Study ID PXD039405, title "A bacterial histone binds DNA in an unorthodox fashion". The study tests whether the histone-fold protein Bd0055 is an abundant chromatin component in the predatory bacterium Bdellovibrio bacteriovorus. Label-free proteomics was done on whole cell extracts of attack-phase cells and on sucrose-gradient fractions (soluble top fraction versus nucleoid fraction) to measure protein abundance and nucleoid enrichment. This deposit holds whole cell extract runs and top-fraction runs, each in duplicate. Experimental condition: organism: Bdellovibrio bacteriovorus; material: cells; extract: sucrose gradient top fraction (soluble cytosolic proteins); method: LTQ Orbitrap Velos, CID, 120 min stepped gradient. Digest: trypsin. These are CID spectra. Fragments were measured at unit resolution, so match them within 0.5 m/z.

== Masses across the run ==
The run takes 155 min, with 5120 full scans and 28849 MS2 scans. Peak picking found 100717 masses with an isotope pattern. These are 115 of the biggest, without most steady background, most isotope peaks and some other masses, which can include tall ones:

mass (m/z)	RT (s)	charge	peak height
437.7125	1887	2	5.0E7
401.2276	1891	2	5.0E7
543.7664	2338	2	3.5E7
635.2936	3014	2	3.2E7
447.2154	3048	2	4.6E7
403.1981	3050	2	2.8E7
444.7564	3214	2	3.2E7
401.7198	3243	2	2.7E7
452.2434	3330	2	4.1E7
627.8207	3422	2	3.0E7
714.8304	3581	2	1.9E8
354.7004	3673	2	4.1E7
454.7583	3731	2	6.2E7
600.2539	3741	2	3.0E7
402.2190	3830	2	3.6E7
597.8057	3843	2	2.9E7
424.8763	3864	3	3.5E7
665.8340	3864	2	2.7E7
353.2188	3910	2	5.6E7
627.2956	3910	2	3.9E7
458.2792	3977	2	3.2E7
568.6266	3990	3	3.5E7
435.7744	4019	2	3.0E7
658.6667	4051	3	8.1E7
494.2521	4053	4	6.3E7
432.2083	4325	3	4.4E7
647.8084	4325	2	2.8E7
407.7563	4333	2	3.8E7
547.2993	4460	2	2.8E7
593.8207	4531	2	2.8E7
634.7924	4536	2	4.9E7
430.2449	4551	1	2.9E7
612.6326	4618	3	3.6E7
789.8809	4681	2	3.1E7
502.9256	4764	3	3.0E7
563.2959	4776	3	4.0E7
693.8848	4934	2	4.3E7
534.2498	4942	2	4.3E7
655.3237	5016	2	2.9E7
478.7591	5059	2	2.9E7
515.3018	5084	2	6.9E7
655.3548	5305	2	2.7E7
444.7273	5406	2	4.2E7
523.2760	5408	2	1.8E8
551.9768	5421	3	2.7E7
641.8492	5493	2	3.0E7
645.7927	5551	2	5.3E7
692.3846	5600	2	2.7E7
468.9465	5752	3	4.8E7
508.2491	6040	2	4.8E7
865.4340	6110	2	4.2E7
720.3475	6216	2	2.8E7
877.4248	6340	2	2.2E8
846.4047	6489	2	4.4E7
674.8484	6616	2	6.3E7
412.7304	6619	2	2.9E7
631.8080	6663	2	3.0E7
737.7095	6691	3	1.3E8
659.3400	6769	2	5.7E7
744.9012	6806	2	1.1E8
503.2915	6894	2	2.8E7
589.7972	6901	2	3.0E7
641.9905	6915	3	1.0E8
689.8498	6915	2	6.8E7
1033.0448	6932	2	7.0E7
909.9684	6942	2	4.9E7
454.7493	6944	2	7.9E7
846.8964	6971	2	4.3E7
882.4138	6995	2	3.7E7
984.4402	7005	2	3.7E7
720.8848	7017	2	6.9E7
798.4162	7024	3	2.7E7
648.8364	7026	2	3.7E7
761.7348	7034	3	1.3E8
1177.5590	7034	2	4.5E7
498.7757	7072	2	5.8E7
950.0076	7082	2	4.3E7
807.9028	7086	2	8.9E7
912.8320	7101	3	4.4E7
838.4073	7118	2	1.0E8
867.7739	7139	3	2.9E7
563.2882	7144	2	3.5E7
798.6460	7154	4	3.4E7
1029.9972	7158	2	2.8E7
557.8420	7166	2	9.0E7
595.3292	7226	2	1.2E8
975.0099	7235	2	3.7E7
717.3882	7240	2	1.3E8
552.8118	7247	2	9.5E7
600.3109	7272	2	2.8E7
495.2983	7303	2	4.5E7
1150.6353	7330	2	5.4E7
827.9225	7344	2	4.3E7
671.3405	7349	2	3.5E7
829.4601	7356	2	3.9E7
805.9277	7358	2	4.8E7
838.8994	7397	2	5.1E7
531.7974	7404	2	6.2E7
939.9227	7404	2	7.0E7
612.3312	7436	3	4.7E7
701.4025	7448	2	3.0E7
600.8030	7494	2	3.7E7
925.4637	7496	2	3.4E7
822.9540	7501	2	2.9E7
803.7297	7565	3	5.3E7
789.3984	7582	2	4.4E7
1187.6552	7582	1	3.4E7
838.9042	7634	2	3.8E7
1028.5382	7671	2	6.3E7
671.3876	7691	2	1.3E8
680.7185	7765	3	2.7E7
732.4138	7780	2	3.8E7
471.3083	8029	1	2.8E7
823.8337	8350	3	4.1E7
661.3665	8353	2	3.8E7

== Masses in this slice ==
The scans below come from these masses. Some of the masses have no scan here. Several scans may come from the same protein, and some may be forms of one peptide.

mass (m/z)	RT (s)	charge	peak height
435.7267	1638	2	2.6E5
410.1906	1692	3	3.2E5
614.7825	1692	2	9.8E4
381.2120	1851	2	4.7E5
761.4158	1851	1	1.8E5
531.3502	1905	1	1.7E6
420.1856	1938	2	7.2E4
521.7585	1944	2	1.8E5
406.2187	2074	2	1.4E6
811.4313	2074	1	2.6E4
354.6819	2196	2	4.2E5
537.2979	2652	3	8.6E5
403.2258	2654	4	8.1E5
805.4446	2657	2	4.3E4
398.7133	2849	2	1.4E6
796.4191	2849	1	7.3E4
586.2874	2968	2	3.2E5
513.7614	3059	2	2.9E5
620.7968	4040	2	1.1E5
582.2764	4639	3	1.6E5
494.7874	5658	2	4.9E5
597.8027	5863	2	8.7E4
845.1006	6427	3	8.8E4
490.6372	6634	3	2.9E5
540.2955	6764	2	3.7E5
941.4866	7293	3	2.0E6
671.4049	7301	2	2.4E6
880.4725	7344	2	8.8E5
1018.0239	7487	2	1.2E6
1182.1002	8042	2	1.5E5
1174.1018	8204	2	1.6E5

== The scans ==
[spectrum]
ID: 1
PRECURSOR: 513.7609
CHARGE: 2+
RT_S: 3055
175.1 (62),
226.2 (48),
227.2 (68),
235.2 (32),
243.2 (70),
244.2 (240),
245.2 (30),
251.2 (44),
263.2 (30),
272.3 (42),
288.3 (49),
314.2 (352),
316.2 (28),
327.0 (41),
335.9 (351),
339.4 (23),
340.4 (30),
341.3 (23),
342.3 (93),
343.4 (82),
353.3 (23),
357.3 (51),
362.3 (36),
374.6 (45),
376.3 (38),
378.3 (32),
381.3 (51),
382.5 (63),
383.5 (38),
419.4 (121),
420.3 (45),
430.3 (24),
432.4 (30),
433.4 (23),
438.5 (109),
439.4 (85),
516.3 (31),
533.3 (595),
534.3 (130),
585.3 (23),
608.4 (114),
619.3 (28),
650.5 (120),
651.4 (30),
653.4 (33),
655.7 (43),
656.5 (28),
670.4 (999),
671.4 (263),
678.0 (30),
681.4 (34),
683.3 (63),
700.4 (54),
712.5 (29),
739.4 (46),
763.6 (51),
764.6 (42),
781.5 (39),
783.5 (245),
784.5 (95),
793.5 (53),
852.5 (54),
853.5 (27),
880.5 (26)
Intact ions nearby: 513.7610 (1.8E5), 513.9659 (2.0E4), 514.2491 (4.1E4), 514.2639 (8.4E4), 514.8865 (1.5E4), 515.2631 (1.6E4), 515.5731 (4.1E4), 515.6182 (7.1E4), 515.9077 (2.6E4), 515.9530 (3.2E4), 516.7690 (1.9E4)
Fragment assignments:
| m/z | ion |
|---|---|
| 175.1 | y1 +R |
| 288.3 | y2 +I |
| 419.4 | y3 +M |
| 533.3 | y4 +N |
| 670.4 | y5 +H |
| 335.9 | y5 2+ |
| 783.5 | y6 +I |
| 244.2 | b2 +DQ |
| 357.3 | b3 +I |
| 608.4 | b5 +HN |
| 739.4 | b6 +M |
| 852.5 | b7 +I |
| 653.4 | y5-NH3 |
| 226.2 | b2-H2O |
| 227.2 | b2-NH3 |
| 420.3 | y3 13C |
| 534.3 | y4 13C |
| 671.4 | y5 13C |
| 784.5 | y6 13C |
| 853.5 | b7 13C |
Rank 1: DQIHNMIR - 99%
From: protein-glutamate O-methyltransferase (cheR, Q6MHS2)

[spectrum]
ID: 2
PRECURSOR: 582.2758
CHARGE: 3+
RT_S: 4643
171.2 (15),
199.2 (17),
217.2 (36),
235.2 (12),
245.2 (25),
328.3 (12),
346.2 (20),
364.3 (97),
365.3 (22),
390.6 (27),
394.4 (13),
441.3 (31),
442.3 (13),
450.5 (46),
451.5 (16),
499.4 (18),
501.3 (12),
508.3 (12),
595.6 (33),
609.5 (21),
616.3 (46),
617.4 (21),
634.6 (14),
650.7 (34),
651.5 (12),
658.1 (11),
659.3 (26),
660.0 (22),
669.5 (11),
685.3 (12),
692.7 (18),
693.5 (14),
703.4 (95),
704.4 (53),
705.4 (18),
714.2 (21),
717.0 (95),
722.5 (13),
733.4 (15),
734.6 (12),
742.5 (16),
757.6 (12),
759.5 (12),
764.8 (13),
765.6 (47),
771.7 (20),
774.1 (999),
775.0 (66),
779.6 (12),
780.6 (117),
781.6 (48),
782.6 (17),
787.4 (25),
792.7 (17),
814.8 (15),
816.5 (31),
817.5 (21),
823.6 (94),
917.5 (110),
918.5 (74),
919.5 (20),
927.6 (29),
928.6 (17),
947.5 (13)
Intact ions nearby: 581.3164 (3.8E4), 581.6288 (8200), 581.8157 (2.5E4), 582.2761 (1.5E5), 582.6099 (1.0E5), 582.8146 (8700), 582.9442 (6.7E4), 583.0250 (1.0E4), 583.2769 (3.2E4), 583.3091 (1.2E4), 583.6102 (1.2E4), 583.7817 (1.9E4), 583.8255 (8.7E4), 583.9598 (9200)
Fragment assignments:
| m/z | ion |
|---|---|
| 787.4 | y6 |
| 595.6 | y9 2+ +IEC[Carbamidomethyl] |
| 659.3 | y10 2+ +Q |
| 717.0 | y11 2+ +D |
| 774.1 | y12 2+ +N |
| 823.6 | y13 2+ +V |
| 780.6 | b7-H2O |
| 781.6 | b7-H2O 13C |
Rank 1: VVNDQIEC[Carbamidomethyl]PYHGWK - 99%
From: Oxidase-related protein (cbaB, Q6MI75)

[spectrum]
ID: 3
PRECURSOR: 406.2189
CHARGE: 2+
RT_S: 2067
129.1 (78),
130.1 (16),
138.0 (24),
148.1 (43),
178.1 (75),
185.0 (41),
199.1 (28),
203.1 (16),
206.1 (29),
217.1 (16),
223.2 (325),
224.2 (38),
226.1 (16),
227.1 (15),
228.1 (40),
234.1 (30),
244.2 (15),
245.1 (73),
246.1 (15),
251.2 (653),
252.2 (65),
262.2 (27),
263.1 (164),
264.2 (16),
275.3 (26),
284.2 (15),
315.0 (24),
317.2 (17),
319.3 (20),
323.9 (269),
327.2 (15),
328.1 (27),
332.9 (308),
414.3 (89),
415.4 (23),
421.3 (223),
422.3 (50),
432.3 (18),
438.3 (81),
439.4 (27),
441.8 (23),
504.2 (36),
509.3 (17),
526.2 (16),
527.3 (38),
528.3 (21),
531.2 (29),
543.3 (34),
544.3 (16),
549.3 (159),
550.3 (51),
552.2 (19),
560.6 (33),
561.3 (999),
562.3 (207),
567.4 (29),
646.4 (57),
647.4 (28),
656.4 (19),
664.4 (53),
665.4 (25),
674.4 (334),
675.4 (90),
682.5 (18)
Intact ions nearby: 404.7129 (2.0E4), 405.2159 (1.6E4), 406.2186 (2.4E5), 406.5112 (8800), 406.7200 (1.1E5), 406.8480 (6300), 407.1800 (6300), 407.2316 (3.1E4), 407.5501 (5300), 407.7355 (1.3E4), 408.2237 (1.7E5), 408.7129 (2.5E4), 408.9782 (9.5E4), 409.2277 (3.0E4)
Fragment assignments:
| m/z | ion |
|---|---|
| 148.1 | y1 +E |
| 263.1 | y2 +D |
| 504.2 | y4 +LK |
| 561.3 | y5 +G |
| 674.4 | y6 +L |
| 251.2 | b2 +HL |
| 421.3 | b4 +GL |
| 549.3 | b5 +K |
| 664.4 | b6 +D |
| 332.9 | b6 2+ |
| 245.1 | y2-H2O |
| 543.3 | y5-H2O |
| 646.4 | b6-H2O |
| 323.9 | b6-H2O 2+ |
| 223.2 | a2 |
| 422.3 | b4 13C |
| 550.3 | b5 13C |
| 562.3 | y5 13C |
| 665.4 | b6 13C |
| 675.4 | y6 13C |
Rank 1: HLGLKDE - 99%
From: UDP-3-O-acylglucosamine N-acyltransferase (lpxD, Q6MPA8)

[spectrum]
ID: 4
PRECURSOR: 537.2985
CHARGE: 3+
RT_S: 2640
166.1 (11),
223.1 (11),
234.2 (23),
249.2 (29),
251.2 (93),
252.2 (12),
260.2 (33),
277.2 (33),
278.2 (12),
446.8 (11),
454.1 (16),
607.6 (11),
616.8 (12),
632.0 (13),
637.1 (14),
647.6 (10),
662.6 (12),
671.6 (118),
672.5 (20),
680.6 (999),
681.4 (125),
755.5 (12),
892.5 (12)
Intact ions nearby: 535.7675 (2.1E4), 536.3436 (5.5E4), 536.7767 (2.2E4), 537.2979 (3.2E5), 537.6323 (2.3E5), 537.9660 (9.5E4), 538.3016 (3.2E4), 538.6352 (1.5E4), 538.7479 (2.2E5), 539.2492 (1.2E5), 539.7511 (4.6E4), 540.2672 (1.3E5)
Fragment assignments:
| m/z | ion |
|---|---|
| 755.5 | y7 |
| 892.5 | y8 +H |
| 680.6 | y13 2+ |
| 251.2 | b2 +IH |
| 671.6 | y13-H2O 2+ |
| 234.2 | b2-NH3 |
Rank 1: IHPTAVVHETAHLGK - 99%
From: UDP-3-O-acylglucosamine N-acyltransferase (lpxD, Q6MPA8)

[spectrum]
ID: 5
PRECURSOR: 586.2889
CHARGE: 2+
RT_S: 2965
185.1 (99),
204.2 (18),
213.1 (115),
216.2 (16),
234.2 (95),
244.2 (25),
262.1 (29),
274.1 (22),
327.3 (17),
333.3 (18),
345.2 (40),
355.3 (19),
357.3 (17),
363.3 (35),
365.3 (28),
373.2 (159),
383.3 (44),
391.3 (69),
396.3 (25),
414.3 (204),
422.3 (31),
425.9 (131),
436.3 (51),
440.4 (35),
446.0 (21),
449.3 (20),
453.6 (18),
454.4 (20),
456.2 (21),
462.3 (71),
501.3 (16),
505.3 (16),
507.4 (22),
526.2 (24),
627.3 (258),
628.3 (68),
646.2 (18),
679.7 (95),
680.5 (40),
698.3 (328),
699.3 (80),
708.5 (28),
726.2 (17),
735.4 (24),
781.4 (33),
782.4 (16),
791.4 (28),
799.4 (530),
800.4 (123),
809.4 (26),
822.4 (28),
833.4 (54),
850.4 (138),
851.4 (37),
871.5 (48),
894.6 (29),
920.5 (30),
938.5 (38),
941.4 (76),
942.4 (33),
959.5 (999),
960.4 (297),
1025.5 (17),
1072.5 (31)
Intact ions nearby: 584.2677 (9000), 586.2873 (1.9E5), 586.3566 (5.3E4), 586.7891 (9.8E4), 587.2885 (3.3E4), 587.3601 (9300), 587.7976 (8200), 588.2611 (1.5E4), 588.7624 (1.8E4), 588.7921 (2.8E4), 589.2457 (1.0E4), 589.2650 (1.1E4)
Fragment assignments:
| m/z | ion |
|---|---|
| 234.2 | y2 +SK |
| 363.3 | y3 +E |
| 526.2 | y4 +Y |
| 627.3 | y5 +T |
| 698.3 | y6 +A |
| 799.4 | y7 +T |
| 959.5 | y8 +C[Carbamidomethyl] |
| 1072.5 | y9 +L |
| 213.1 | b2 +VL |
| 373.2 | b3 +C[Carbamidomethyl] |
| 809.4 | b7 |
| 938.5 | b8 +E |
| 1025.5 | b9 +S |
| 941.4 | y8-H2O |
| 456.2 | b4-H2O |
| 791.4 | b7-H2O |
| 920.5 | b8-H2O |
| 185.1 | a2 |
| 699.3 | y6 13C |
| 800.4 | y7 13C |
| 960.4 | y8 13C |
Rank 1: VLC[Carbamidomethyl]TATYESK - 99%
From: Ribonuclease PH (rph, Q6MJR9)

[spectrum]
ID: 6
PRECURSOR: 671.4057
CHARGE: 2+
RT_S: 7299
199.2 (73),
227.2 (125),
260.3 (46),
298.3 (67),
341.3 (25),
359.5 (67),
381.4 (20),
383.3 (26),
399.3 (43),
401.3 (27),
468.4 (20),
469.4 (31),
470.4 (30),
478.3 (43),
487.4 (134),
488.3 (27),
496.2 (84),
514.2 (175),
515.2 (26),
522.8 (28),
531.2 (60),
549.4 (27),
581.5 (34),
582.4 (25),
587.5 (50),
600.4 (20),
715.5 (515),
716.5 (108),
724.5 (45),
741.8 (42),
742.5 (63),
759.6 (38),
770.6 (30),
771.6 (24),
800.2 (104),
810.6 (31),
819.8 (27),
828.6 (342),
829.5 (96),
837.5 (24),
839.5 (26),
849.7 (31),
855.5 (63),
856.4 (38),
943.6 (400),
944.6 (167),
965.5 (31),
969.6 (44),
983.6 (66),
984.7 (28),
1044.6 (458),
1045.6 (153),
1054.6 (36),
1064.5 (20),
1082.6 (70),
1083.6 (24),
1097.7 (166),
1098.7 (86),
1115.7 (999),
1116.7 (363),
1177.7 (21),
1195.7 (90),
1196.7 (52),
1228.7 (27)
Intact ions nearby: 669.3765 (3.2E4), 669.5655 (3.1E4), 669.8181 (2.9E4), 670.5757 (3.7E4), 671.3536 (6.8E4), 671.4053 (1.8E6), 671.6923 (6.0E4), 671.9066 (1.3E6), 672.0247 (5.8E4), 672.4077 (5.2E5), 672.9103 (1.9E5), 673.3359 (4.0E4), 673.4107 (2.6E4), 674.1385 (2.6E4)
Fragment assignments:
| m/z | ion |
|---|---|
| 260.3 | y2 +LK |
| 487.4 | y4 +QV |
| 600.4 | y5 +L |
| 715.5 | y6 +D |
| 828.6 | y7 +I |
| 943.6 | y8 +D |
| 1044.6 | y9 +T |
| 522.8 | y9 2+ |
| 1115.7 | y10 +A |
| 1228.7 | y11 +L |
| 227.2 | b2 +LL |
| 298.3 | b3 +A |
| 399.3 | b4 +T |
| 514.2 | b5 +D |
| 742.5 | b7 +ID |
| 855.5 | b8 +L |
| 983.6 | b9 +Q |
| 1082.6 | b10 +V |
| 1195.7 | b11 +L |
| 341.3 | y3-H2O |
| 469.4 | y4-H2O |
| 810.6 | y7-H2O |
| 1097.7 | y10-H2O |
| 381.4 | b4-H2O |
| 496.2 | b5-H2O |
| 724.5 | b7-H2O |
| 837.5 | b8-H2O |
| 965.5 | b9-H2O |
| 1177.7 | b11-H2O |
| 199.2 | a2 |
| 1054.6 | a10 |
| 488.3 | y4 13C |
| 515.2 | b5 13C |
| 716.5 | y6 13C |
| 829.5 | y7 13C |
| 856.4 | b8 13C |
| 944.6 | y8 13C |
| 984.7 | b9 13C |
| 1045.6 | y9 13C |
| 1083.6 | b10 13C |
| 1098.7 | y10-H2O 13C |
| 1116.7 | y10 13C |
| 1196.7 | b11 13C |
Rank 1: LLATDIDLQVLK - 99%
From: protein-glutamate O-methyltransferase (cheR, Q6MHS2)

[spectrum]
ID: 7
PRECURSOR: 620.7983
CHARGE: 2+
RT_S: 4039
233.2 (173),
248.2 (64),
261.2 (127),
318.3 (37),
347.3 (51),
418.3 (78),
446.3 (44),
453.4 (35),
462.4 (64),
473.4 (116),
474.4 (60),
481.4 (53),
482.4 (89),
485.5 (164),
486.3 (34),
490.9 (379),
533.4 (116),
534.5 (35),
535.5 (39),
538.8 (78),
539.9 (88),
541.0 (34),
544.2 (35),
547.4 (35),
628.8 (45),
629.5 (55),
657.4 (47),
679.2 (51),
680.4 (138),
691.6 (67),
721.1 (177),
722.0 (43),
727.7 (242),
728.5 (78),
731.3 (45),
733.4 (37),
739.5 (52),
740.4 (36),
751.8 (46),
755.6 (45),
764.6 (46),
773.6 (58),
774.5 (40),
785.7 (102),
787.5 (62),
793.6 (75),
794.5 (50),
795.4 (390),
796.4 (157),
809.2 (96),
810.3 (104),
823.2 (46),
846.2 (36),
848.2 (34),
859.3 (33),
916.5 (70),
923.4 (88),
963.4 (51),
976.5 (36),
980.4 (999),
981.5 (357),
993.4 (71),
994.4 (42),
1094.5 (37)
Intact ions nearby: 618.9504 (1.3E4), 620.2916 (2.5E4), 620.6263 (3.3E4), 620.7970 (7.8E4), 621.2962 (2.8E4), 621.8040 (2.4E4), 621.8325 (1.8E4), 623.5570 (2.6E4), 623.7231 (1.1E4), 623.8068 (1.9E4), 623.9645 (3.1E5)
Fragment assignments:
| m/z | ion |
|---|---|
| 248.2 | y2 +TK |
| 347.3 | y3 +V |
| 533.4 | y5 +DA |
| 680.4 | y6 +M[Oxidation] |
| 795.4 | y7 +D |
| 923.4 | y8 +Q |
| 980.4 | y9 +G |
| 490.9 | y9 2+ |
| 547.4 | y10 2+ +L |
| 261.2 | b2 +FL |
| 318.3 | b3 +G |
| 446.3 | b4 +Q |
| 993.4 | b9 |
| 1094.5 | b10 +T |
| 963.4 | y9-NH3 |
| 544.2 | b5-NH3 |
| 976.5 | b9-NH3 |
| 233.2 | a2 |
| 534.5 | y5 13C |
| 796.4 | y7 13C |
| 981.5 | y9 13C |
| 994.4 | b9 13C |
Rank 1: FLGQDM[Oxidation]DAVTK - 99%
From: Oxidase-related protein (cbaB, Q6MI75)

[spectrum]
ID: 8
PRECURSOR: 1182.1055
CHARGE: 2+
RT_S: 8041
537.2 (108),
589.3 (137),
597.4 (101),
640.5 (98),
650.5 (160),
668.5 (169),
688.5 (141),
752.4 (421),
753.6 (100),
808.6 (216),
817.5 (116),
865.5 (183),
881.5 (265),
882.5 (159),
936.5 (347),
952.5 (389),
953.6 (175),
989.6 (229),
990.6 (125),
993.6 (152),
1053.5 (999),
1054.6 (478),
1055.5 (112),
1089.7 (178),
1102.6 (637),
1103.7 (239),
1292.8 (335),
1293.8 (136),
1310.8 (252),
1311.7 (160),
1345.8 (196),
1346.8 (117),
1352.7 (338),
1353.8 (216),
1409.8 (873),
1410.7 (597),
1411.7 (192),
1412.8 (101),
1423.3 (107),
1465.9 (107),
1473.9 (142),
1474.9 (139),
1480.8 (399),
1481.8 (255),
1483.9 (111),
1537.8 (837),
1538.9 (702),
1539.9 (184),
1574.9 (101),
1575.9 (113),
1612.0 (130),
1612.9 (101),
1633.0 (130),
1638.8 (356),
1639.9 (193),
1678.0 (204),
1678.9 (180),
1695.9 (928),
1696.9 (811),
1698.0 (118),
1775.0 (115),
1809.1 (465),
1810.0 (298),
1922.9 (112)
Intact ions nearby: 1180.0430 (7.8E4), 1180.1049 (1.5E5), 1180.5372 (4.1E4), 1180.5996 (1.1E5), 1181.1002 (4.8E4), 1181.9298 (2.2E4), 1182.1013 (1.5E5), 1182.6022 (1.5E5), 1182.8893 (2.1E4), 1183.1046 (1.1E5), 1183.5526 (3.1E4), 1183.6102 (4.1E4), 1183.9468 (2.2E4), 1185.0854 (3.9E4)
Fragment assignments:
| m/z | ion |
|---|---|
| 589.3 | y5 |
| 752.4 | y6 +Y |
| 881.5 | y7 +E |
| 952.5 | y8 +A |
| 1053.5 | y9 +T |
| 1352.7 | y11 +WI |
| 1409.8 | y12 +G |
| 1480.8 | y13 +A |
| 1537.8 | y14 +G |
| 1638.8 | y15 +T |
| 1695.9 | y16 +G |
| 1809.1 | y17 +L |
| 668.5 | b6 |
| 1310.8 | b13 |
| 1612.0 | b16 +TAE |
| 1775.0 | b17 +Y |
| 1678.0 | y16-H2O |
| 650.5 | b6-H2O |
| 808.6 | b8-H2O |
| 865.5 | b9-H2O |
| 936.5 | b10-H2O |
| 993.6 | b11-H2O |
| 1292.8 | b13-H2O |
| 640.5 | a6 |
| 753.6 | y6 13C |
| 882.5 | y7 13C |
| 953.6 | y8 13C |
| 1054.6 | y9 13C |
| 1293.8 | b13-H2O 13C |
| 1311.7 | b13 13C |
| 1353.8 | y11 13C |
| 1410.7 | y12 13C |
| 1481.8 | y13 13C |
| 1538.9 | y14 13C |
| 1612.9 | b16 13C |
| 1639.9 | y15 13C |
| 1696.9 | y16 13C |
| 1810.0 | y17 13C |
Rank 1: APSWLLGTGAGWITAEYGM[Oxidation]LPR - 99%
From: Ribonuclease PH (rph, Q6MJR9)

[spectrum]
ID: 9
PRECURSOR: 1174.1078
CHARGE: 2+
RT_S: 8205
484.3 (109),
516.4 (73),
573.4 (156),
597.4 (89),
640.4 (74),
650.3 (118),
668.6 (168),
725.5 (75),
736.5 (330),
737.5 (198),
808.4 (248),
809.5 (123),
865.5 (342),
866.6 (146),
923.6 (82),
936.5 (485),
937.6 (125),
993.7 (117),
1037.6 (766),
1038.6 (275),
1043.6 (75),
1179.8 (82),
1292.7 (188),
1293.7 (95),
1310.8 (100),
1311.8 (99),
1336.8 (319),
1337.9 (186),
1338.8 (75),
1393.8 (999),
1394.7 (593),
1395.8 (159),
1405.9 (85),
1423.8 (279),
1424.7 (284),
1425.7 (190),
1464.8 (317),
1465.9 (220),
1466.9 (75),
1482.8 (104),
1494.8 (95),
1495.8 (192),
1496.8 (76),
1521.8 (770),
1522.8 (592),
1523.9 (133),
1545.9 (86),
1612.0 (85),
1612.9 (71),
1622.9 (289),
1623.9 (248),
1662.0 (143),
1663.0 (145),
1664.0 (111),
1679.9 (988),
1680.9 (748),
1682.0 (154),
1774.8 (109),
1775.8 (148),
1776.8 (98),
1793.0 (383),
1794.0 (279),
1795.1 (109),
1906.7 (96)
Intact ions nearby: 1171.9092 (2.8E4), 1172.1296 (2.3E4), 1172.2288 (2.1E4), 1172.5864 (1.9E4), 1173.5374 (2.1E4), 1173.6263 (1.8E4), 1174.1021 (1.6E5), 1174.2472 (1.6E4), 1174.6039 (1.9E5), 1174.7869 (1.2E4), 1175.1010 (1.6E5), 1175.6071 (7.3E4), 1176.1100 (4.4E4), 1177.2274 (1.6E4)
Relative to scan 8, the neutral mass is about 16.00 Da lighter. Recurring here: that scan's b6, b13 and b16. Shifted by that mass: that scan's y5 to 573.4, y6 to 736.5, y7 to 865.5, y8 to 936.5, y9 to 1037.6.
Fragment assignments:
| m/z | ion |
|---|---|
| 516.4 | y4 |
| 573.4 | y5 +G |
| 736.5 | y6 +Y |
| 865.5 | y7 +E |
| 936.5 | y8 +A |
| 1037.6 | y9 +T |
| 1336.8 | y11 +WI |
| 1393.8 | y12 +G |
| 1464.8 | y13 +A |
| 1521.8 | y14 +G |
| 1622.9 | y15 +T |
| 1679.9 | y16 +G |
| 1793.0 | y17 +L |
| 668.6 | b6 |
| 725.5 | b7 +G |
| 1310.8 | b13 |
| 1482.8 | b15 +TA |
| 1612.0 | b16 +E |
| 1662.0 | y16-H2O |
| 650.3 | b6-H2O |
| 808.4 | b8-H2O |
| 993.7 | b11-H2O |
| 1292.7 | b13-H2O |
| 640.4 | a6 |
| 737.5 | y6 13C |
| 809.5 | b8-H2O 13C |
| 866.6 | y7 13C |
| 937.6 | y8 13C |
| 1038.6 | y9 13C |
| 1293.7 | b13-H2O 13C |
| 1311.8 | b13 13C |
| 1337.9 | y11 13C |
| 1394.7 | y12 13C |
| 1465.9 | y13 13C |
| 1522.8 | y14 13C |
| 1612.9 | b16 13C |
| 1623.9 | y15 13C |
| 1663.0 | y16-H2O 13C |
| 1680.9 | y16 13C |
| 1794.0 | y17 13C |
Rank 1: APSWLLGTGAGWITAEYGMLPR - 99%
From: Ribonuclease PH (rph, Q6MJR9)

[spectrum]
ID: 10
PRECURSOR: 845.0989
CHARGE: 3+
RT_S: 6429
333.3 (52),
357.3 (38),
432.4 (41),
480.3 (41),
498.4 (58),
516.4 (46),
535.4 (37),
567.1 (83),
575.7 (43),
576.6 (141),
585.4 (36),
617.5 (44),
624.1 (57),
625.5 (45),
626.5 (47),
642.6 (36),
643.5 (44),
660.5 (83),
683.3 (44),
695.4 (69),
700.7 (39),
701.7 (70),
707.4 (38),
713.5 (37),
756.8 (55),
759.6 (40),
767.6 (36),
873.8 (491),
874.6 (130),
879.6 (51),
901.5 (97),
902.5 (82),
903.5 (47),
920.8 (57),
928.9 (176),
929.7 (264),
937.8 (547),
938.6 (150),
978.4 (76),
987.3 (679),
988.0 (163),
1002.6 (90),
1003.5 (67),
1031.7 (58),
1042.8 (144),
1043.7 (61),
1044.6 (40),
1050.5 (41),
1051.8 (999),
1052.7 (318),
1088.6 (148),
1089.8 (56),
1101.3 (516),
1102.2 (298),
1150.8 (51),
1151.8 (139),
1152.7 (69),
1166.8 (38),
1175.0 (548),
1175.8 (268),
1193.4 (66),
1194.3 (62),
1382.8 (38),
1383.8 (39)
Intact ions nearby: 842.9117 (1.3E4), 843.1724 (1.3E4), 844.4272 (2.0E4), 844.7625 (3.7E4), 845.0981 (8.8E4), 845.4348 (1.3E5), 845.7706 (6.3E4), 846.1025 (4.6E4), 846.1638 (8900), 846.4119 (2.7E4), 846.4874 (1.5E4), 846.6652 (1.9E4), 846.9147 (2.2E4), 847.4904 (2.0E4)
Fragment assignments:
| m/z | ion |
|---|---|
| 535.4 | y4 |
| 1151.8 | y9 |
| 576.6 | y9 2+ |
| 873.8 | y15 2+ |
| 937.8 | y16 2+ +Q |
| 987.3 | y17 2+ +V |
| 1051.8 | y18 2+ +E |
| 1101.3 | y19 2+ +V |
| 1175.0 | y20 2+ +F |
| 333.3 | b3 +GQF |
| 432.4 | b4 +V |
| 660.5 | b6 +EV |
| 1382.8 | b13 |
| 1042.8 | y18-H2O 2+ |
| 928.9 | y16-H2O 2+ or y16-NH3 2+ |
| 1152.7 | y9 13C |
| 1383.8 | b13 13C |
Rank 1: GQFVEVQGTAEHVPFTRDQLFK - 90%
From: Ribonuclease PH (rph, Q6MJR9)

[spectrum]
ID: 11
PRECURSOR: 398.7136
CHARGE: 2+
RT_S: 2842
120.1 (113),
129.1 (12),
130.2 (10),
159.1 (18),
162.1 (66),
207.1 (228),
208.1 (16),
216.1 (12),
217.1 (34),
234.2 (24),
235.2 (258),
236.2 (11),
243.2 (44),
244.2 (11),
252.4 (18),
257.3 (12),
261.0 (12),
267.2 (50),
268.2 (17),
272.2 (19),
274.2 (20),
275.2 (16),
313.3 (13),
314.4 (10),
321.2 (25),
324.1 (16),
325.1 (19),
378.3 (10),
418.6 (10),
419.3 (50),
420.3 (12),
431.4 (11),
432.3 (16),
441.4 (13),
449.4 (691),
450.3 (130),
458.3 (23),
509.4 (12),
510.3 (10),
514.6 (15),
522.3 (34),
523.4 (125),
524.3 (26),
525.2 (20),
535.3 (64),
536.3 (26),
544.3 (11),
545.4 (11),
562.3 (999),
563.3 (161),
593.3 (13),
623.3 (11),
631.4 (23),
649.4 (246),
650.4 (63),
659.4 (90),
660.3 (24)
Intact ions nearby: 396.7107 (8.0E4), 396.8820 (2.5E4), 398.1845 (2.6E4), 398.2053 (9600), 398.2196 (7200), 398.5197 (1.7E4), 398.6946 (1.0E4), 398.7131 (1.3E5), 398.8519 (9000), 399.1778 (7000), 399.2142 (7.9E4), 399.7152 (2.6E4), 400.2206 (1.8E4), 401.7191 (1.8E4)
Fragment assignments:
| m/z | ion |
|---|---|
| 234.2 | y2 +SK |
| 321.2 | y3 +S |
| 449.4 | y5 +AG |
| 562.3 | y6 +I |
| 649.4 | y7 +S |
| 235.2 | b2 +FS |
| 419.3 | b4 +IA |
| 650.4 | b7 +GSS |
| 631.4 | y7-H2O |
| 458.3 | b5-H2O |
| 207.1 | a2 |
| 535.3 | a6 |
| 420.3 | b4 13C |
| 450.3 | y5 13C |
Rank 1: FSIAGSSK - 99%
From: UDP-3-O-acylglucosamine N-acyltransferase (lpxD, Q6MPA8)

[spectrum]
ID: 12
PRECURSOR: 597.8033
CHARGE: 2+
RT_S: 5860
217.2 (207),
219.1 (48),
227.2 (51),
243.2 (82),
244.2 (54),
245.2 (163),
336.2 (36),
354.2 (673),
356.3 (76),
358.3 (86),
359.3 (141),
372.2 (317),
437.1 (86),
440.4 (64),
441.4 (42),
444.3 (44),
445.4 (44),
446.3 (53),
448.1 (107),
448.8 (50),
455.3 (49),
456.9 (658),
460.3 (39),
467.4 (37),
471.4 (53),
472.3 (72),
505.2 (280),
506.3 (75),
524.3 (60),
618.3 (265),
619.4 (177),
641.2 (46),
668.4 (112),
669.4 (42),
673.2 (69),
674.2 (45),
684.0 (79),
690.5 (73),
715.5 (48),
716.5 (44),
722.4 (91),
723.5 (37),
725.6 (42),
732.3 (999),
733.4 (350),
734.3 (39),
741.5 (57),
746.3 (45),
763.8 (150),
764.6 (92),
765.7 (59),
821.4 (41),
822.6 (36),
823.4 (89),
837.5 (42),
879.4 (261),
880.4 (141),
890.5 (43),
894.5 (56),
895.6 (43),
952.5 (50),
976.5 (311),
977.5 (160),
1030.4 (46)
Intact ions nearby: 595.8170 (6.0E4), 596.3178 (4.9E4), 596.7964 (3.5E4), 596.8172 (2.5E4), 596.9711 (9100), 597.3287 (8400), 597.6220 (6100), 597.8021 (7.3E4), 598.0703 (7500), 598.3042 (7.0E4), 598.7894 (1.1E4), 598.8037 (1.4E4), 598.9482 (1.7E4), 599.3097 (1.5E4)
Fragment assignments:
| m/z | ion |
|---|---|
| 358.3 | y3 +NPK |
| 505.2 | y4 +M[Oxidation] |
| 618.3 | y5 +L |
| 732.3 | y6 +N |
| 879.4 | y7 +F |
| 976.5 | y8 +P |
| 524.3 | y9 2+ +A |
| 219.1 | b2 +FA |
| 690.5 | b6 |
| 837.5 | b7 +M[Oxidation] |
| 227.2 | y2-NH3 |
| 506.3 | y4 13C |
| 733.4 | y6 13C |
| 880.4 | y7 13C |
| 977.5 | y8 13C |
Rank 1: FAPFNLM[Oxidation]NPK - 99%
From: protein-glutamate O-methyltransferase (cheR, Q6MHS2)

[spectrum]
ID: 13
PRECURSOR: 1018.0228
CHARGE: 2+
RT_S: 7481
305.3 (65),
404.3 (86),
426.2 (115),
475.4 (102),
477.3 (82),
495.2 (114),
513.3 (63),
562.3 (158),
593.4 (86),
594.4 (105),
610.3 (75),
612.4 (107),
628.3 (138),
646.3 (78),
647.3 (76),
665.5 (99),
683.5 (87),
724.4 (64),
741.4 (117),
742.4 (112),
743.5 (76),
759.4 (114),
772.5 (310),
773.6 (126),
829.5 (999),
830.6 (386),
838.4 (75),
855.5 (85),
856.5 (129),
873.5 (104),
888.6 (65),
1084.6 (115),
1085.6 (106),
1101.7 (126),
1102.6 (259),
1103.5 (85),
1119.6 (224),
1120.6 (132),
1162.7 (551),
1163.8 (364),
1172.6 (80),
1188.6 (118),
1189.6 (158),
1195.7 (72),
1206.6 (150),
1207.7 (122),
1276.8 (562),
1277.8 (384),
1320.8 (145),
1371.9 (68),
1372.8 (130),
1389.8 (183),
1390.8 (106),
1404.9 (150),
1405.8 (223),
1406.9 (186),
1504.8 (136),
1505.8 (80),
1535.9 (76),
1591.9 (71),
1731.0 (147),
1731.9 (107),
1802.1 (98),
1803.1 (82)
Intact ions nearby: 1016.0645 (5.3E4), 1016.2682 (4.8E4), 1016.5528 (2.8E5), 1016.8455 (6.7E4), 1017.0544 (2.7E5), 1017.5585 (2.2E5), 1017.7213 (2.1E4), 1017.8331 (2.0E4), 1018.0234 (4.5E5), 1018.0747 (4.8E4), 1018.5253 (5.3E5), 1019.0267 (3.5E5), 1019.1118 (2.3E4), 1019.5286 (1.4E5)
Fragment assignments:
| m/z | ion |
|---|---|
| 305.3 | y3 +ASK |
| 404.3 | y4 +V |
| 475.4 | y5 +A |
| 562.3 | y6 +S |
| 772.5 | y8 +PL |
| 829.5 | y9 +G |
| 1162.7 | y12 +FVS |
| 1276.8 | y13 +N |
| 1389.8 | y14 +L |
| 1504.8 | y15 +D |
| 1591.9 | y16 +S |
| 646.3 | b6 |
| 759.4 | b7 +L |
| 873.5 | b8 +N |
| 1119.6 | b10 +FV |
| 1206.6 | b11 +S |
| 1731.0 | b17 |
| 1802.1 | b18 +A |
| 1371.9 | y14-H2O |
| 1372.8 | y14-NH3 |
| 426.2 | b4-H2O |
| 513.3 | b5-H2O |
| 628.3 | b6-H2O |
| 741.4 | b7-H2O |
| 855.5 | b8-H2O |
| 856.5 | b8-NH3 |
| 1102.6 | b10-NH3 |
| 1188.6 | b11-H2O |
| 1189.6 | b11-NH3 |
| 773.6 | y8 13C |
| 830.6 | y9 13C |
| 1103.5 | b10-NH3 13C |
| 1120.6 | b10 13C |
| 1163.8 | y12 13C |
| 1207.7 | b11 13C |
| 1277.8 | y13 13C |
| 1390.8 | y14 13C |
| 1505.8 | y15 13C |
| 1731.9 | b17 13C |
| 1803.1 | b18 13C |
Rank 1: ELNSSDLNFVSGPLSAVASK - 99%
From: UDP-3-O-acylglucosamine N-acyltransferase (lpxD, Q6MPA8)

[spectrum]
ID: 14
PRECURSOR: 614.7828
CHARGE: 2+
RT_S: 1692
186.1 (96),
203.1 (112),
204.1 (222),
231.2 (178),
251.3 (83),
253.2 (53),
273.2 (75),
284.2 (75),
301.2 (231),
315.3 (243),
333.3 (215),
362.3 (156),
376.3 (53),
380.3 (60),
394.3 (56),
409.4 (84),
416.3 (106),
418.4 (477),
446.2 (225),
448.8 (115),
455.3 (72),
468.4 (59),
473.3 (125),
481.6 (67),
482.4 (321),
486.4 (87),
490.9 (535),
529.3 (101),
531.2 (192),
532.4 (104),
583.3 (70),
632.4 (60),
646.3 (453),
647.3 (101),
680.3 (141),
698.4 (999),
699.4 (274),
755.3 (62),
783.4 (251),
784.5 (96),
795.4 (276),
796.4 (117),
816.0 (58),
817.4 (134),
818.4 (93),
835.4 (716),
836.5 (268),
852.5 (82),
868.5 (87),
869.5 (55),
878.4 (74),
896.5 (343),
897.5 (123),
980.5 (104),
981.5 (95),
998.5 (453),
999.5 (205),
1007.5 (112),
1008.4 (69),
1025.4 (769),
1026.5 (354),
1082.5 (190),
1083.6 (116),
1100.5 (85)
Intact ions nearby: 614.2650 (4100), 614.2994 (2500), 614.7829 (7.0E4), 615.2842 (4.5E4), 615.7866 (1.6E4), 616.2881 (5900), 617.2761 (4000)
Fragment assignments:
| m/z | ion |
|---|---|
| 204.1 | y2 +GK |
| 333.3 | y3 +E |
| 446.2 | y4 +L |
| 583.3 | y5 +H |
| 698.4 | y6 +D |
| 835.4 | y7 +H |
| 418.4 | y7 2+ |
| 998.5 | y8 +Y |
| 231.2 | b2 +TE |
| 394.3 | b3 +Y |
| 531.2 | b4 +H |
| 646.3 | b5 +D |
| 783.4 | b6 +H |
| 896.5 | b7 +L |
| 448.8 | b7 2+ |
| 1025.4 | b8 +E |
| 1082.5 | b9 +G |
| 186.1 | y2-H2O |
| 817.4 | y7-H2O |
| 980.5 | y8-H2O |
| 490.9 | y8-H2O 2+ |
| 376.3 | b3-H2O |
| 878.4 | b7-H2O |
| 1007.5 | b8-H2O |
| 203.1 | a2 |
| 755.3 | a6 |
| 647.3 | b5 13C |
| 699.4 | y6 13C |
| 784.5 | b6 13C |
| 836.5 | y7 13C |
| 897.5 | b7 13C |
| 999.5 | y8 13C |
| 1008.4 | b8-H2O 13C |
| 1026.5 | b8 13C |
| 1083.6 | b9 13C |
Rank 1: TEYHDHLEGK - 99%
From: Oxidase-related protein (cbaB, Q6MI75)

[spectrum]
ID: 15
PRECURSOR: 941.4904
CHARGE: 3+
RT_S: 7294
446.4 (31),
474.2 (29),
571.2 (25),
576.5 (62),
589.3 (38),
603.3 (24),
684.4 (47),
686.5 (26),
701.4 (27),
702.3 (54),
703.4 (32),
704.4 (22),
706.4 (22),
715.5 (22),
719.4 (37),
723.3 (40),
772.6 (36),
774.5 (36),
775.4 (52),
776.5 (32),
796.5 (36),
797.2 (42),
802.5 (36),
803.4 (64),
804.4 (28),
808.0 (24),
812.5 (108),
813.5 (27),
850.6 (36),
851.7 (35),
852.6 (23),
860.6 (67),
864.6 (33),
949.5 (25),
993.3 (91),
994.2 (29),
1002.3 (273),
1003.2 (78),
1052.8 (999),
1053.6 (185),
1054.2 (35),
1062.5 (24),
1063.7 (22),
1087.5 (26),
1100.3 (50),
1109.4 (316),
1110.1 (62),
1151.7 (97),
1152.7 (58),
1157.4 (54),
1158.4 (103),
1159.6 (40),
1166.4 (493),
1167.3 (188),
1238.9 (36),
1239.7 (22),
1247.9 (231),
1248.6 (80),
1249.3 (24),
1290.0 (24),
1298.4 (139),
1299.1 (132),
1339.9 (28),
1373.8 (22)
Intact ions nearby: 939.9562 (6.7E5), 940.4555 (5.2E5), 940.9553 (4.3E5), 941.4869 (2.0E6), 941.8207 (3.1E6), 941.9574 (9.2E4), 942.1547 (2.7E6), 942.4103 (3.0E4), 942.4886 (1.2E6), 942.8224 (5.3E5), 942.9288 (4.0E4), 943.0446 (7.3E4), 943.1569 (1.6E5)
Fragment assignments:
| m/z | ion |
|---|---|
| 446.4 | y4 |
| 715.5 | y6 +LR |
| 812.5 | y7 +P |
| 1151.7 | y10 +PLE |
| 796.5 | y14 2+ |
| 860.6 | y15 2+ +Q |
| 1002.3 | y18 2+ +EPG |
| 1052.8 | y19 2+ +T |
| 1109.4 | y20 2+ +L |
| 1166.4 | y21 2+ +N |
| 1247.9 | y22 2+ +Y |
| 1298.4 | y23 2+ +T |
| 719.4 | b7 |
| 949.5 | b9 +TE |
| 589.3 | b6-NH3 |
| 701.4 | b7-H2O |
| 802.5 | b8-H2O |
| 803.4 | b8-NH3 |
| 993.3 | y18-H2O 2+ or y18-NH3 2+ |
| 804.4 | b8-NH3 13C |
| 813.5 | y7 13C |
| 1152.7 | y10 13C |
Rank 1: GAVTYNLTEPGQYGGYPLEPLRDALK - 99%
From: UDP-3-O-acylglucosamine N-acyltransferase (lpxD, Q6MPA8)

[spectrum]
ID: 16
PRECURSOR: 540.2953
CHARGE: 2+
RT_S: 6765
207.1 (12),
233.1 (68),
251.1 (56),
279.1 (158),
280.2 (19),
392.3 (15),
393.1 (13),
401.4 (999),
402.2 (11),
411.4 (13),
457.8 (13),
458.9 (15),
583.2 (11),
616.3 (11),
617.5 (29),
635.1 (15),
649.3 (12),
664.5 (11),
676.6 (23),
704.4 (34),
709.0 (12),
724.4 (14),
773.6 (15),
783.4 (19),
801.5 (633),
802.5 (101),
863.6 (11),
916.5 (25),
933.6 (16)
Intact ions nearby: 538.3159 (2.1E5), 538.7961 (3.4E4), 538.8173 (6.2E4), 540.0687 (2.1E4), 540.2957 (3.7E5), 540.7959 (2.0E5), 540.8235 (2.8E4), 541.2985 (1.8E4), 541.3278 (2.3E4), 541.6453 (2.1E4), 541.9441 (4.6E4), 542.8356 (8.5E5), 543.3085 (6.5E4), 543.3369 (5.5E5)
Fragment assignments:
| m/z | ion |
|---|---|
| 617.5 | y5 |
| 704.4 | y6 +S |
| 801.5 | y7 +P |
| 401.4 | y7 2+ |
| 279.1 | b2 +YD |
| 251.1 | a2 |
| 802.5 | y7 13C |
Rank 1: YDPSLMLIK - 99%
From: Oxidase-related protein (cbaB, Q6MI75)

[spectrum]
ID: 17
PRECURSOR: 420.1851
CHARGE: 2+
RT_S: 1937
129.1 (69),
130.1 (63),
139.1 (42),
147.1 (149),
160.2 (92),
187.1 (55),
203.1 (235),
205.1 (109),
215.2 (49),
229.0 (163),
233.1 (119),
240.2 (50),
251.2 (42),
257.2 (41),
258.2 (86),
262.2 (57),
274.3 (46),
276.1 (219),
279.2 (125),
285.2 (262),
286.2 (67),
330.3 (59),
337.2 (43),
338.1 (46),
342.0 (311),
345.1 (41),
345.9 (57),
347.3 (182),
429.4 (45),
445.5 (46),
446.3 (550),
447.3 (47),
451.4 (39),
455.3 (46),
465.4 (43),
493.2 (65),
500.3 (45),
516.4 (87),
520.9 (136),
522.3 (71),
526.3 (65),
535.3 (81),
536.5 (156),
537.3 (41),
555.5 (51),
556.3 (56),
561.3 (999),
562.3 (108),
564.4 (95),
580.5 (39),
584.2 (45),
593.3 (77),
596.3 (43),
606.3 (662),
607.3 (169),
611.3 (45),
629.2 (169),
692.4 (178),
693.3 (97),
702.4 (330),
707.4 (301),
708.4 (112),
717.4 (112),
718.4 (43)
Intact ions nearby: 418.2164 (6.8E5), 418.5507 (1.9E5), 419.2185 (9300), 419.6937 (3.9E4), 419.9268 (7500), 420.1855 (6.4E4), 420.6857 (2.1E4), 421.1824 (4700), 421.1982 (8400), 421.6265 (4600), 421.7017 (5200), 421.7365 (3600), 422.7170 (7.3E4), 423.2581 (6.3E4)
Fragment assignments:
| m/z | ion |
|---|---|
| 147.1 | y1 +K |
| 276.1 | y2 +E |
| 347.3 | y3 +A |
| 446.3 | y4 +V |
| 561.3 | y5 +D |
| 708.4 | y6 +M[Oxidation] |
| 279.2 | b2 +MM[Oxidation] |
| 493.2 | b4 +DV |
| 564.4 | b5 +A |
| 693.3 | b6 +E |
| 129.1 | y1-H2O |
| 258.2 | y2-H2O |
| 330.3 | y3-NH3 |
| 251.2 | a2 |
| 447.3 | y4 13C |
| 562.3 | y5 13C |
Rank 1: MM[Oxidation]DVAEK - 50%; or M[Oxidation]MDVAEK - 45%
The site of the modification is ambiguous.
From: Ribonuclease PH (rph, Q6MJR9)

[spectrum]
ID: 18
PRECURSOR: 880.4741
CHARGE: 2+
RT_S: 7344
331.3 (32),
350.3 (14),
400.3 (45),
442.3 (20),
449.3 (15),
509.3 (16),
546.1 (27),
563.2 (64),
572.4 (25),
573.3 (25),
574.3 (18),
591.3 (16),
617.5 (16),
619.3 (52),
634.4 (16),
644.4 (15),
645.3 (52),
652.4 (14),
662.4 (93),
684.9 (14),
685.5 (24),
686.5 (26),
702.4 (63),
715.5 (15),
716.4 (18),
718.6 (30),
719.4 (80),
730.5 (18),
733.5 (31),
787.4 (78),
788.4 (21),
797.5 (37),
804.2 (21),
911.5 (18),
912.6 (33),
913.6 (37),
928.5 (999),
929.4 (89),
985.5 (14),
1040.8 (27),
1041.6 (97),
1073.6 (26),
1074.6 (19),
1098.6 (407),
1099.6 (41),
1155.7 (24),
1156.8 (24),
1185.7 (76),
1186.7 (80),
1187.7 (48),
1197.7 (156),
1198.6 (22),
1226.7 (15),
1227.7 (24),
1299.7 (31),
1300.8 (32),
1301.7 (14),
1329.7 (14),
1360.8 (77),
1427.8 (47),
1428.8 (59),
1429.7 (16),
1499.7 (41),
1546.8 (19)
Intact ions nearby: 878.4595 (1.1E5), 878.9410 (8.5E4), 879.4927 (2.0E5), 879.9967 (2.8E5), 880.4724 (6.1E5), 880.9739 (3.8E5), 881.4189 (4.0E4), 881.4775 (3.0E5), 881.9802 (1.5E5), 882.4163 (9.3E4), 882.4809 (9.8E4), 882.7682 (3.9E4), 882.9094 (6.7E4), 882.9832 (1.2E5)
Fragment assignments:
| m/z | ion |
|---|---|
| 928.5 | y9 |
| 1041.6 | y10 +L |
| 1098.6 | y11 +G |
| 1197.7 | y12 +V |
| 1360.8 | y13 +Y |
| 400.3 | b3 +NVW |
| 563.2 | b4 +Y |
| 662.4 | b5 +V |
| 719.4 | b6 +G |
| 1499.7 | b14 |
| 645.3 | b5-NH3 |
| 702.4 | b6-NH3 |
| 912.6 | b8-NH3 |
| 1099.6 | y11 13C |
Rank 1: NVWYVGLPSAELAVNK - 50%; or NVWYVGIPSAELAVNK - 50%
I/L variants: identical fragment masses.
From: Oxidase-related protein (cbaB, Q6MI75)

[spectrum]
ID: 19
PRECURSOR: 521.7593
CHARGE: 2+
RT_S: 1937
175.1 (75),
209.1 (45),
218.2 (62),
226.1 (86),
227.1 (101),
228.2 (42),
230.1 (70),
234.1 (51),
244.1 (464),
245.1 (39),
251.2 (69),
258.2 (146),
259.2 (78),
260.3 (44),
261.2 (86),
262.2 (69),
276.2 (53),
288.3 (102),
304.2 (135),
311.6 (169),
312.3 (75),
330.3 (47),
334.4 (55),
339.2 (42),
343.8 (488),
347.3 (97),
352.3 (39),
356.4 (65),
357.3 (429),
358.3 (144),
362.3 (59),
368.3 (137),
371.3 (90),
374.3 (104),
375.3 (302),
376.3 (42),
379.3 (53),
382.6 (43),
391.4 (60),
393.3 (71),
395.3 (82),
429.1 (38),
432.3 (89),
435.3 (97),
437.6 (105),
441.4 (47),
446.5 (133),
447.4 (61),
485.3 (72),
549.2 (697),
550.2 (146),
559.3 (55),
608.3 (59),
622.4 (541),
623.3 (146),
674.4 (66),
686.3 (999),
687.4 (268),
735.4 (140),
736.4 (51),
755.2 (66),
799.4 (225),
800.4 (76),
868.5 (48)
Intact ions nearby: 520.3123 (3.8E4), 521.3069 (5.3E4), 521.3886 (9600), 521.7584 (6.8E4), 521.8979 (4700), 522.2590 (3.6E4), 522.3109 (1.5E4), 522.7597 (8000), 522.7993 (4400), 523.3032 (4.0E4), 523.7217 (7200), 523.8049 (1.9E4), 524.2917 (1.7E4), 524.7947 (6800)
Compared with scan 1, the neutral mass is about 16.00 Da heavier. The peaks in common include scan 1's b2, b3, b5, y1 and y2. Shifted by that mass, divided by the ion's charge: that scan's b7 to 868.5, y3 to 435.3, y4 to 549.2, y5 to 686.3, y5 2+ to 343.8.
Fragment assignments:
| m/z | ion |
|---|---|
| 175.1 | y1 +R |
| 288.3 | y2 +I |
| 435.3 | y3 +M[Oxidation] |
| 549.2 | y4 +N |
| 686.3 | y5 +H |
| 343.8 | y5 2+ |
| 799.4 | y6 +I |
| 244.1 | b2 +DQ |
| 357.3 | b3 +I |
| 608.3 | b5 +HN |
| 868.5 | b7 +M[Oxidation]I |
| 226.1 | b2-H2O |
| 227.1 | b2-NH3 |
| 339.2 | b3-H2O |
| 358.3 | b3 13C |
| 550.2 | y4 13C |
| 687.4 | y5 13C |
| 800.4 | y6 13C |
Rank 1: DQIHNM[Oxidation]IR - 99%
From: protein-glutamate O-methyltransferase (cheR, Q6MHS2)

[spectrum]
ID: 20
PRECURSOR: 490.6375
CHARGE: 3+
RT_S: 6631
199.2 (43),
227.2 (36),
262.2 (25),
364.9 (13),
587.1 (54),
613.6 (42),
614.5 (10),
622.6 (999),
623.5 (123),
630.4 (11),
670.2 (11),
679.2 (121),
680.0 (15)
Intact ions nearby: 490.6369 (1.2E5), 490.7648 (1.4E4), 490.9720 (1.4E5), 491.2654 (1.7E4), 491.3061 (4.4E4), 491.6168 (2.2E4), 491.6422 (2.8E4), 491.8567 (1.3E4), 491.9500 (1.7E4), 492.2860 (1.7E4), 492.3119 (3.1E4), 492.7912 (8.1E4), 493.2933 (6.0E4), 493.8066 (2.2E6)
Fragment assignments:
| m/z | ion |
|---|---|
| 587.1 | y10 2+ |
| 622.6 | y11 2+ +A |
| 679.2 | y12 2+ +L |
| 227.2 | b2 +LL |
| 613.6 | y11-H2O 2+ |
| 199.2 | a2 |
Rank 1: LLATDIDLQVLKK - 90%
From: protein-glutamate O-methyltransferase (cheR, Q6MHS2)

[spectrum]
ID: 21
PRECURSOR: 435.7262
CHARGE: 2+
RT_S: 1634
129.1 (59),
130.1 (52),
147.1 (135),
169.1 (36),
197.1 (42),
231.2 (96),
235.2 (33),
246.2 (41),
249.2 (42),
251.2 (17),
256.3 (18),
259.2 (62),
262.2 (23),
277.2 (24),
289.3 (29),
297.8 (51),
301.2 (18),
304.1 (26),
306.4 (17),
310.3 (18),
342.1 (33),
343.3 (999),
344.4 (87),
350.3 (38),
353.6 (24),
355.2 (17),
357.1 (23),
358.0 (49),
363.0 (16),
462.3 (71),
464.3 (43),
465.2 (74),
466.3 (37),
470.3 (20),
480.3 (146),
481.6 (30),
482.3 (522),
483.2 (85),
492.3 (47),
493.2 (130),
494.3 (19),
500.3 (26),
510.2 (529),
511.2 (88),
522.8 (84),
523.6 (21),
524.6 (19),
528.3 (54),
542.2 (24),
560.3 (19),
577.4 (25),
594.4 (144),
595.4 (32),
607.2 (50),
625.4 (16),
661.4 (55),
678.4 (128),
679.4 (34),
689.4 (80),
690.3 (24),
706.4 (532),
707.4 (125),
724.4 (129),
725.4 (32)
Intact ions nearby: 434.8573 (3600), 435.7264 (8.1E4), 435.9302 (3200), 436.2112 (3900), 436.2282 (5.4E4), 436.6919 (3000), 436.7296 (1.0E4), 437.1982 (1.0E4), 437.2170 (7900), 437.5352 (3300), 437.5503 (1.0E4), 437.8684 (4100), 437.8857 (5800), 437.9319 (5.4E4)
Fragment assignments:
| m/z | ion |
|---|---|
| 147.1 | y1 +K |
| 246.2 | y2 +V |
| 343.3 | y3 +P |
| 480.3 | y4 +H |
| 594.4 | y5 +N |
| 277.2 | b2 +EF |
| 528.3 | b4 +NH |
| 724.4 | b6 +PV |
| 129.1 | y1-H2O |
| 462.3 | y4-H2O |
| 577.4 | y5-NH3 |
| 259.2 | b2-H2O |
| 510.2 | b4-H2O |
| 607.2 | b5-H2O |
| 706.4 | b6-H2O |
| 249.2 | a2 |
| 500.3 | a4 |
| 595.4 | y5 13C |
| 725.4 | b6 13C |
Rank 1: EFNHPVK - 99%
From: Oxidase-related protein (cbaB, Q6MI75)

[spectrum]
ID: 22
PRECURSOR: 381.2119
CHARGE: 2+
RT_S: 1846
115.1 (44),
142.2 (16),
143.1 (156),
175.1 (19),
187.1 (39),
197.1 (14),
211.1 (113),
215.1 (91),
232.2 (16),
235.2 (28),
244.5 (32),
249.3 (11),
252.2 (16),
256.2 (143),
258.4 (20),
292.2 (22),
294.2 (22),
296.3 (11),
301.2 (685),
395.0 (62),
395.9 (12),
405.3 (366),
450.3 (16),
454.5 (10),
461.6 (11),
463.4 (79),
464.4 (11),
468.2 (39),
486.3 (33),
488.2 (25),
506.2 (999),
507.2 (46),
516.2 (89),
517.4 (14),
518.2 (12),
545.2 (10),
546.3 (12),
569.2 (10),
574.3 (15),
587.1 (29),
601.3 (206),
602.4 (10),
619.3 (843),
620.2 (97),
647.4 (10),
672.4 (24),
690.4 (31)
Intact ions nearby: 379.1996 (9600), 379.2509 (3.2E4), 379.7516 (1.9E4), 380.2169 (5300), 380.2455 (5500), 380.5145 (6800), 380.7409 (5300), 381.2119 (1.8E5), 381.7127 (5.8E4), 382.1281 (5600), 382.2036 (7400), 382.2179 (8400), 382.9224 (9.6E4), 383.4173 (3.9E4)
Fragment assignments:
| m/z | ion |
|---|---|
| 405.3 | y3 +ETR |
| 506.2 | y4 +T |
| 619.3 | y5 +L |
| 690.4 | y6 +A |
| 143.1 | b2 +AA |
| 256.2 | b3 +L |
| 486.3 | b5 +TE |
| 488.2 | y4-H2O |
| 601.3 | y5-H2O |
| 301.2 | y5-H2O 2+ |
| 672.4 | y6-H2O |
| 468.2 | b5-H2O |
| 115.1 | a2 |
| 507.2 | y4 13C |
| 602.4 | y5-H2O 13C |
| 620.2 | y5 13C |
Rank 1: AALTETR - 99%
From: UDP-3-O-acylglucosamine N-acyltransferase (lpxD, Q6MPA8)

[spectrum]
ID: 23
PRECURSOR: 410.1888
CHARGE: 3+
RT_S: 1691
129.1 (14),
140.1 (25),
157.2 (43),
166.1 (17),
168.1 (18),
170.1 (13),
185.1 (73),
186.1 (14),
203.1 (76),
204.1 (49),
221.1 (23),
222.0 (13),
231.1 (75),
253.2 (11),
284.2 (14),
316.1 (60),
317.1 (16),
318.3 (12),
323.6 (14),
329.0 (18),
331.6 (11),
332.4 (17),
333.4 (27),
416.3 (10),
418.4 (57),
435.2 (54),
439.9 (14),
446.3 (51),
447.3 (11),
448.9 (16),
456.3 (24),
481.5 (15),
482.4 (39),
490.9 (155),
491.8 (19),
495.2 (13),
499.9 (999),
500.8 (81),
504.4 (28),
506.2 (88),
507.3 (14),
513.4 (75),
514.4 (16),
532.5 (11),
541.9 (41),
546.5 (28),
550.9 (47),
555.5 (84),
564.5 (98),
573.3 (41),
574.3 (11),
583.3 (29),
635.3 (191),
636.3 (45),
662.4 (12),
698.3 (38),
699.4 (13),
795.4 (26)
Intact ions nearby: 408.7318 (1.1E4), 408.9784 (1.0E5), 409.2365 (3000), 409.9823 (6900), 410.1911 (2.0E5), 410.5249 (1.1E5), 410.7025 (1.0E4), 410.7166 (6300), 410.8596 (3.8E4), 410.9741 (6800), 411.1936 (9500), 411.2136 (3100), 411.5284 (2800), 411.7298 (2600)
Same neutral mass as scan 14, at another charge and at about the same time. The peaks in common include that scan's b2, y4, y5, y6 and y7 2+.
Fragment assignments:
| m/z | ion |
|---|---|
| 446.3 | y4 |
| 583.3 | y5 +H |
| 698.3 | y6 +D |
| 418.4 | y7 2+ +H |
| 499.9 | y8 2+ +Y |
| 564.5 | y9 2+ +E |
| 231.1 | b2 +TE |
| 541.9 | b9 2+ |
| 490.9 | y8-H2O 2+ |
| 555.5 | y9-H2O 2+ |
| 203.1 | a2 |
| 447.3 | y4 13C |
| 699.4 | y6 13C |
Rank 1: TEYHDHLEGK - 90%
From: Oxidase-related protein (cbaB, Q6MI75)

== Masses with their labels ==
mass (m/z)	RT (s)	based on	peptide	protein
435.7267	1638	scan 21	EFNHPVK	cbaB
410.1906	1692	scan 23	TEYHDHLEGK	cbaB
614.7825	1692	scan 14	TEYHDHLEGK	cbaB
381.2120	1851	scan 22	AALTETR	lpxD
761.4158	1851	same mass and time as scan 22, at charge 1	AALTETR	lpxD
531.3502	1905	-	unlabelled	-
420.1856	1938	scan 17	MM[Oxidation]DVAEK (site uncertain)	rph
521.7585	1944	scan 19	DQIHNM[Oxidation]IR	cheR
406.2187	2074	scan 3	HLGLKDE	lpxD
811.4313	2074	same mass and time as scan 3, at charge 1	HLGLKDE	lpxD
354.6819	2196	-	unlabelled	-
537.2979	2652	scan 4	IHPTAVVHETAHLGK	lpxD
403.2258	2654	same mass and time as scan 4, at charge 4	IHPTAVVHETAHLGK	lpxD
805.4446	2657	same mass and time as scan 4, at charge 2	IHPTAVVHETAHLGK	lpxD
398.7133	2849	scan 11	FSIAGSSK	lpxD
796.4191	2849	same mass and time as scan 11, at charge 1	FSIAGSSK	lpxD
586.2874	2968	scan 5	VLC[Carbamidomethyl]TATYESK	rph
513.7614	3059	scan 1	DQIHNMIR	cheR
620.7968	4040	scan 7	FLGQDM[Oxidation]DAVTK	cbaB
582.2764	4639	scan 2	VVNDQIEC[Carbamidomethyl]PYHGWK	cbaB
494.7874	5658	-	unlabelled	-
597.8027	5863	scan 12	FAPFNLM[Oxidation]NPK	cheR
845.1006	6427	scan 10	GQFVEVQGTAEHVPFTRDQLFK	rph
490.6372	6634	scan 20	LLATDIDLQVLKK	cheR
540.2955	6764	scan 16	YDPSLMLIK	cbaB
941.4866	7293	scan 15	GAVTYNLTEPGQYGGYPLEPLRDALK	lpxD
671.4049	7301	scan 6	LLATDIDLQVLK	cheR
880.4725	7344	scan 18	NVWYVGLPSAELAVNK (I or L uncertain)	cbaB
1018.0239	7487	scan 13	ELNSSDLNFVSGPLSAVASK	lpxD
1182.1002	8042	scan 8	APSWLLGTGAGWITAEYGM[Oxidation]LPR	rph
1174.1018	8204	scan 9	APSWLLGTGAGWITAEYGMLPR	rph

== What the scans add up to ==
- Scans 1, 6, 12, 19 and 20: 4 peptides of protein-glutamate O-methyltransferase (cheR, Q6MHS2). These scans cover residues 155-167 and 205-222 of its 289 residues.
- Scans 2, 7, 14, 16, 18, 21 and 23: 6 peptides of Oxidase-related protein (cbaB, Q6MI75). These scans cover residues 8-23, 63-76, 282-292, 299-307, 321-330 and 332-338 of its 346 residues.
- Scans 3, 4, 11, 13, 15 and 22: 6 peptides of UDP-3-O-acylglucosamine N-acyltransferase (lpxD, Q6MPA8). These scans cover residues 16-35, 113-127, 232-238, 267-274, 303-328 and 349-355 of its 355 residues.
- Scans 5, 8, 9, 10 and 17: 4 peptides of Ribonuclease PH (rph, Q6MJR9). These scans cover residues 37-68 and 193-221 of its 243 residues.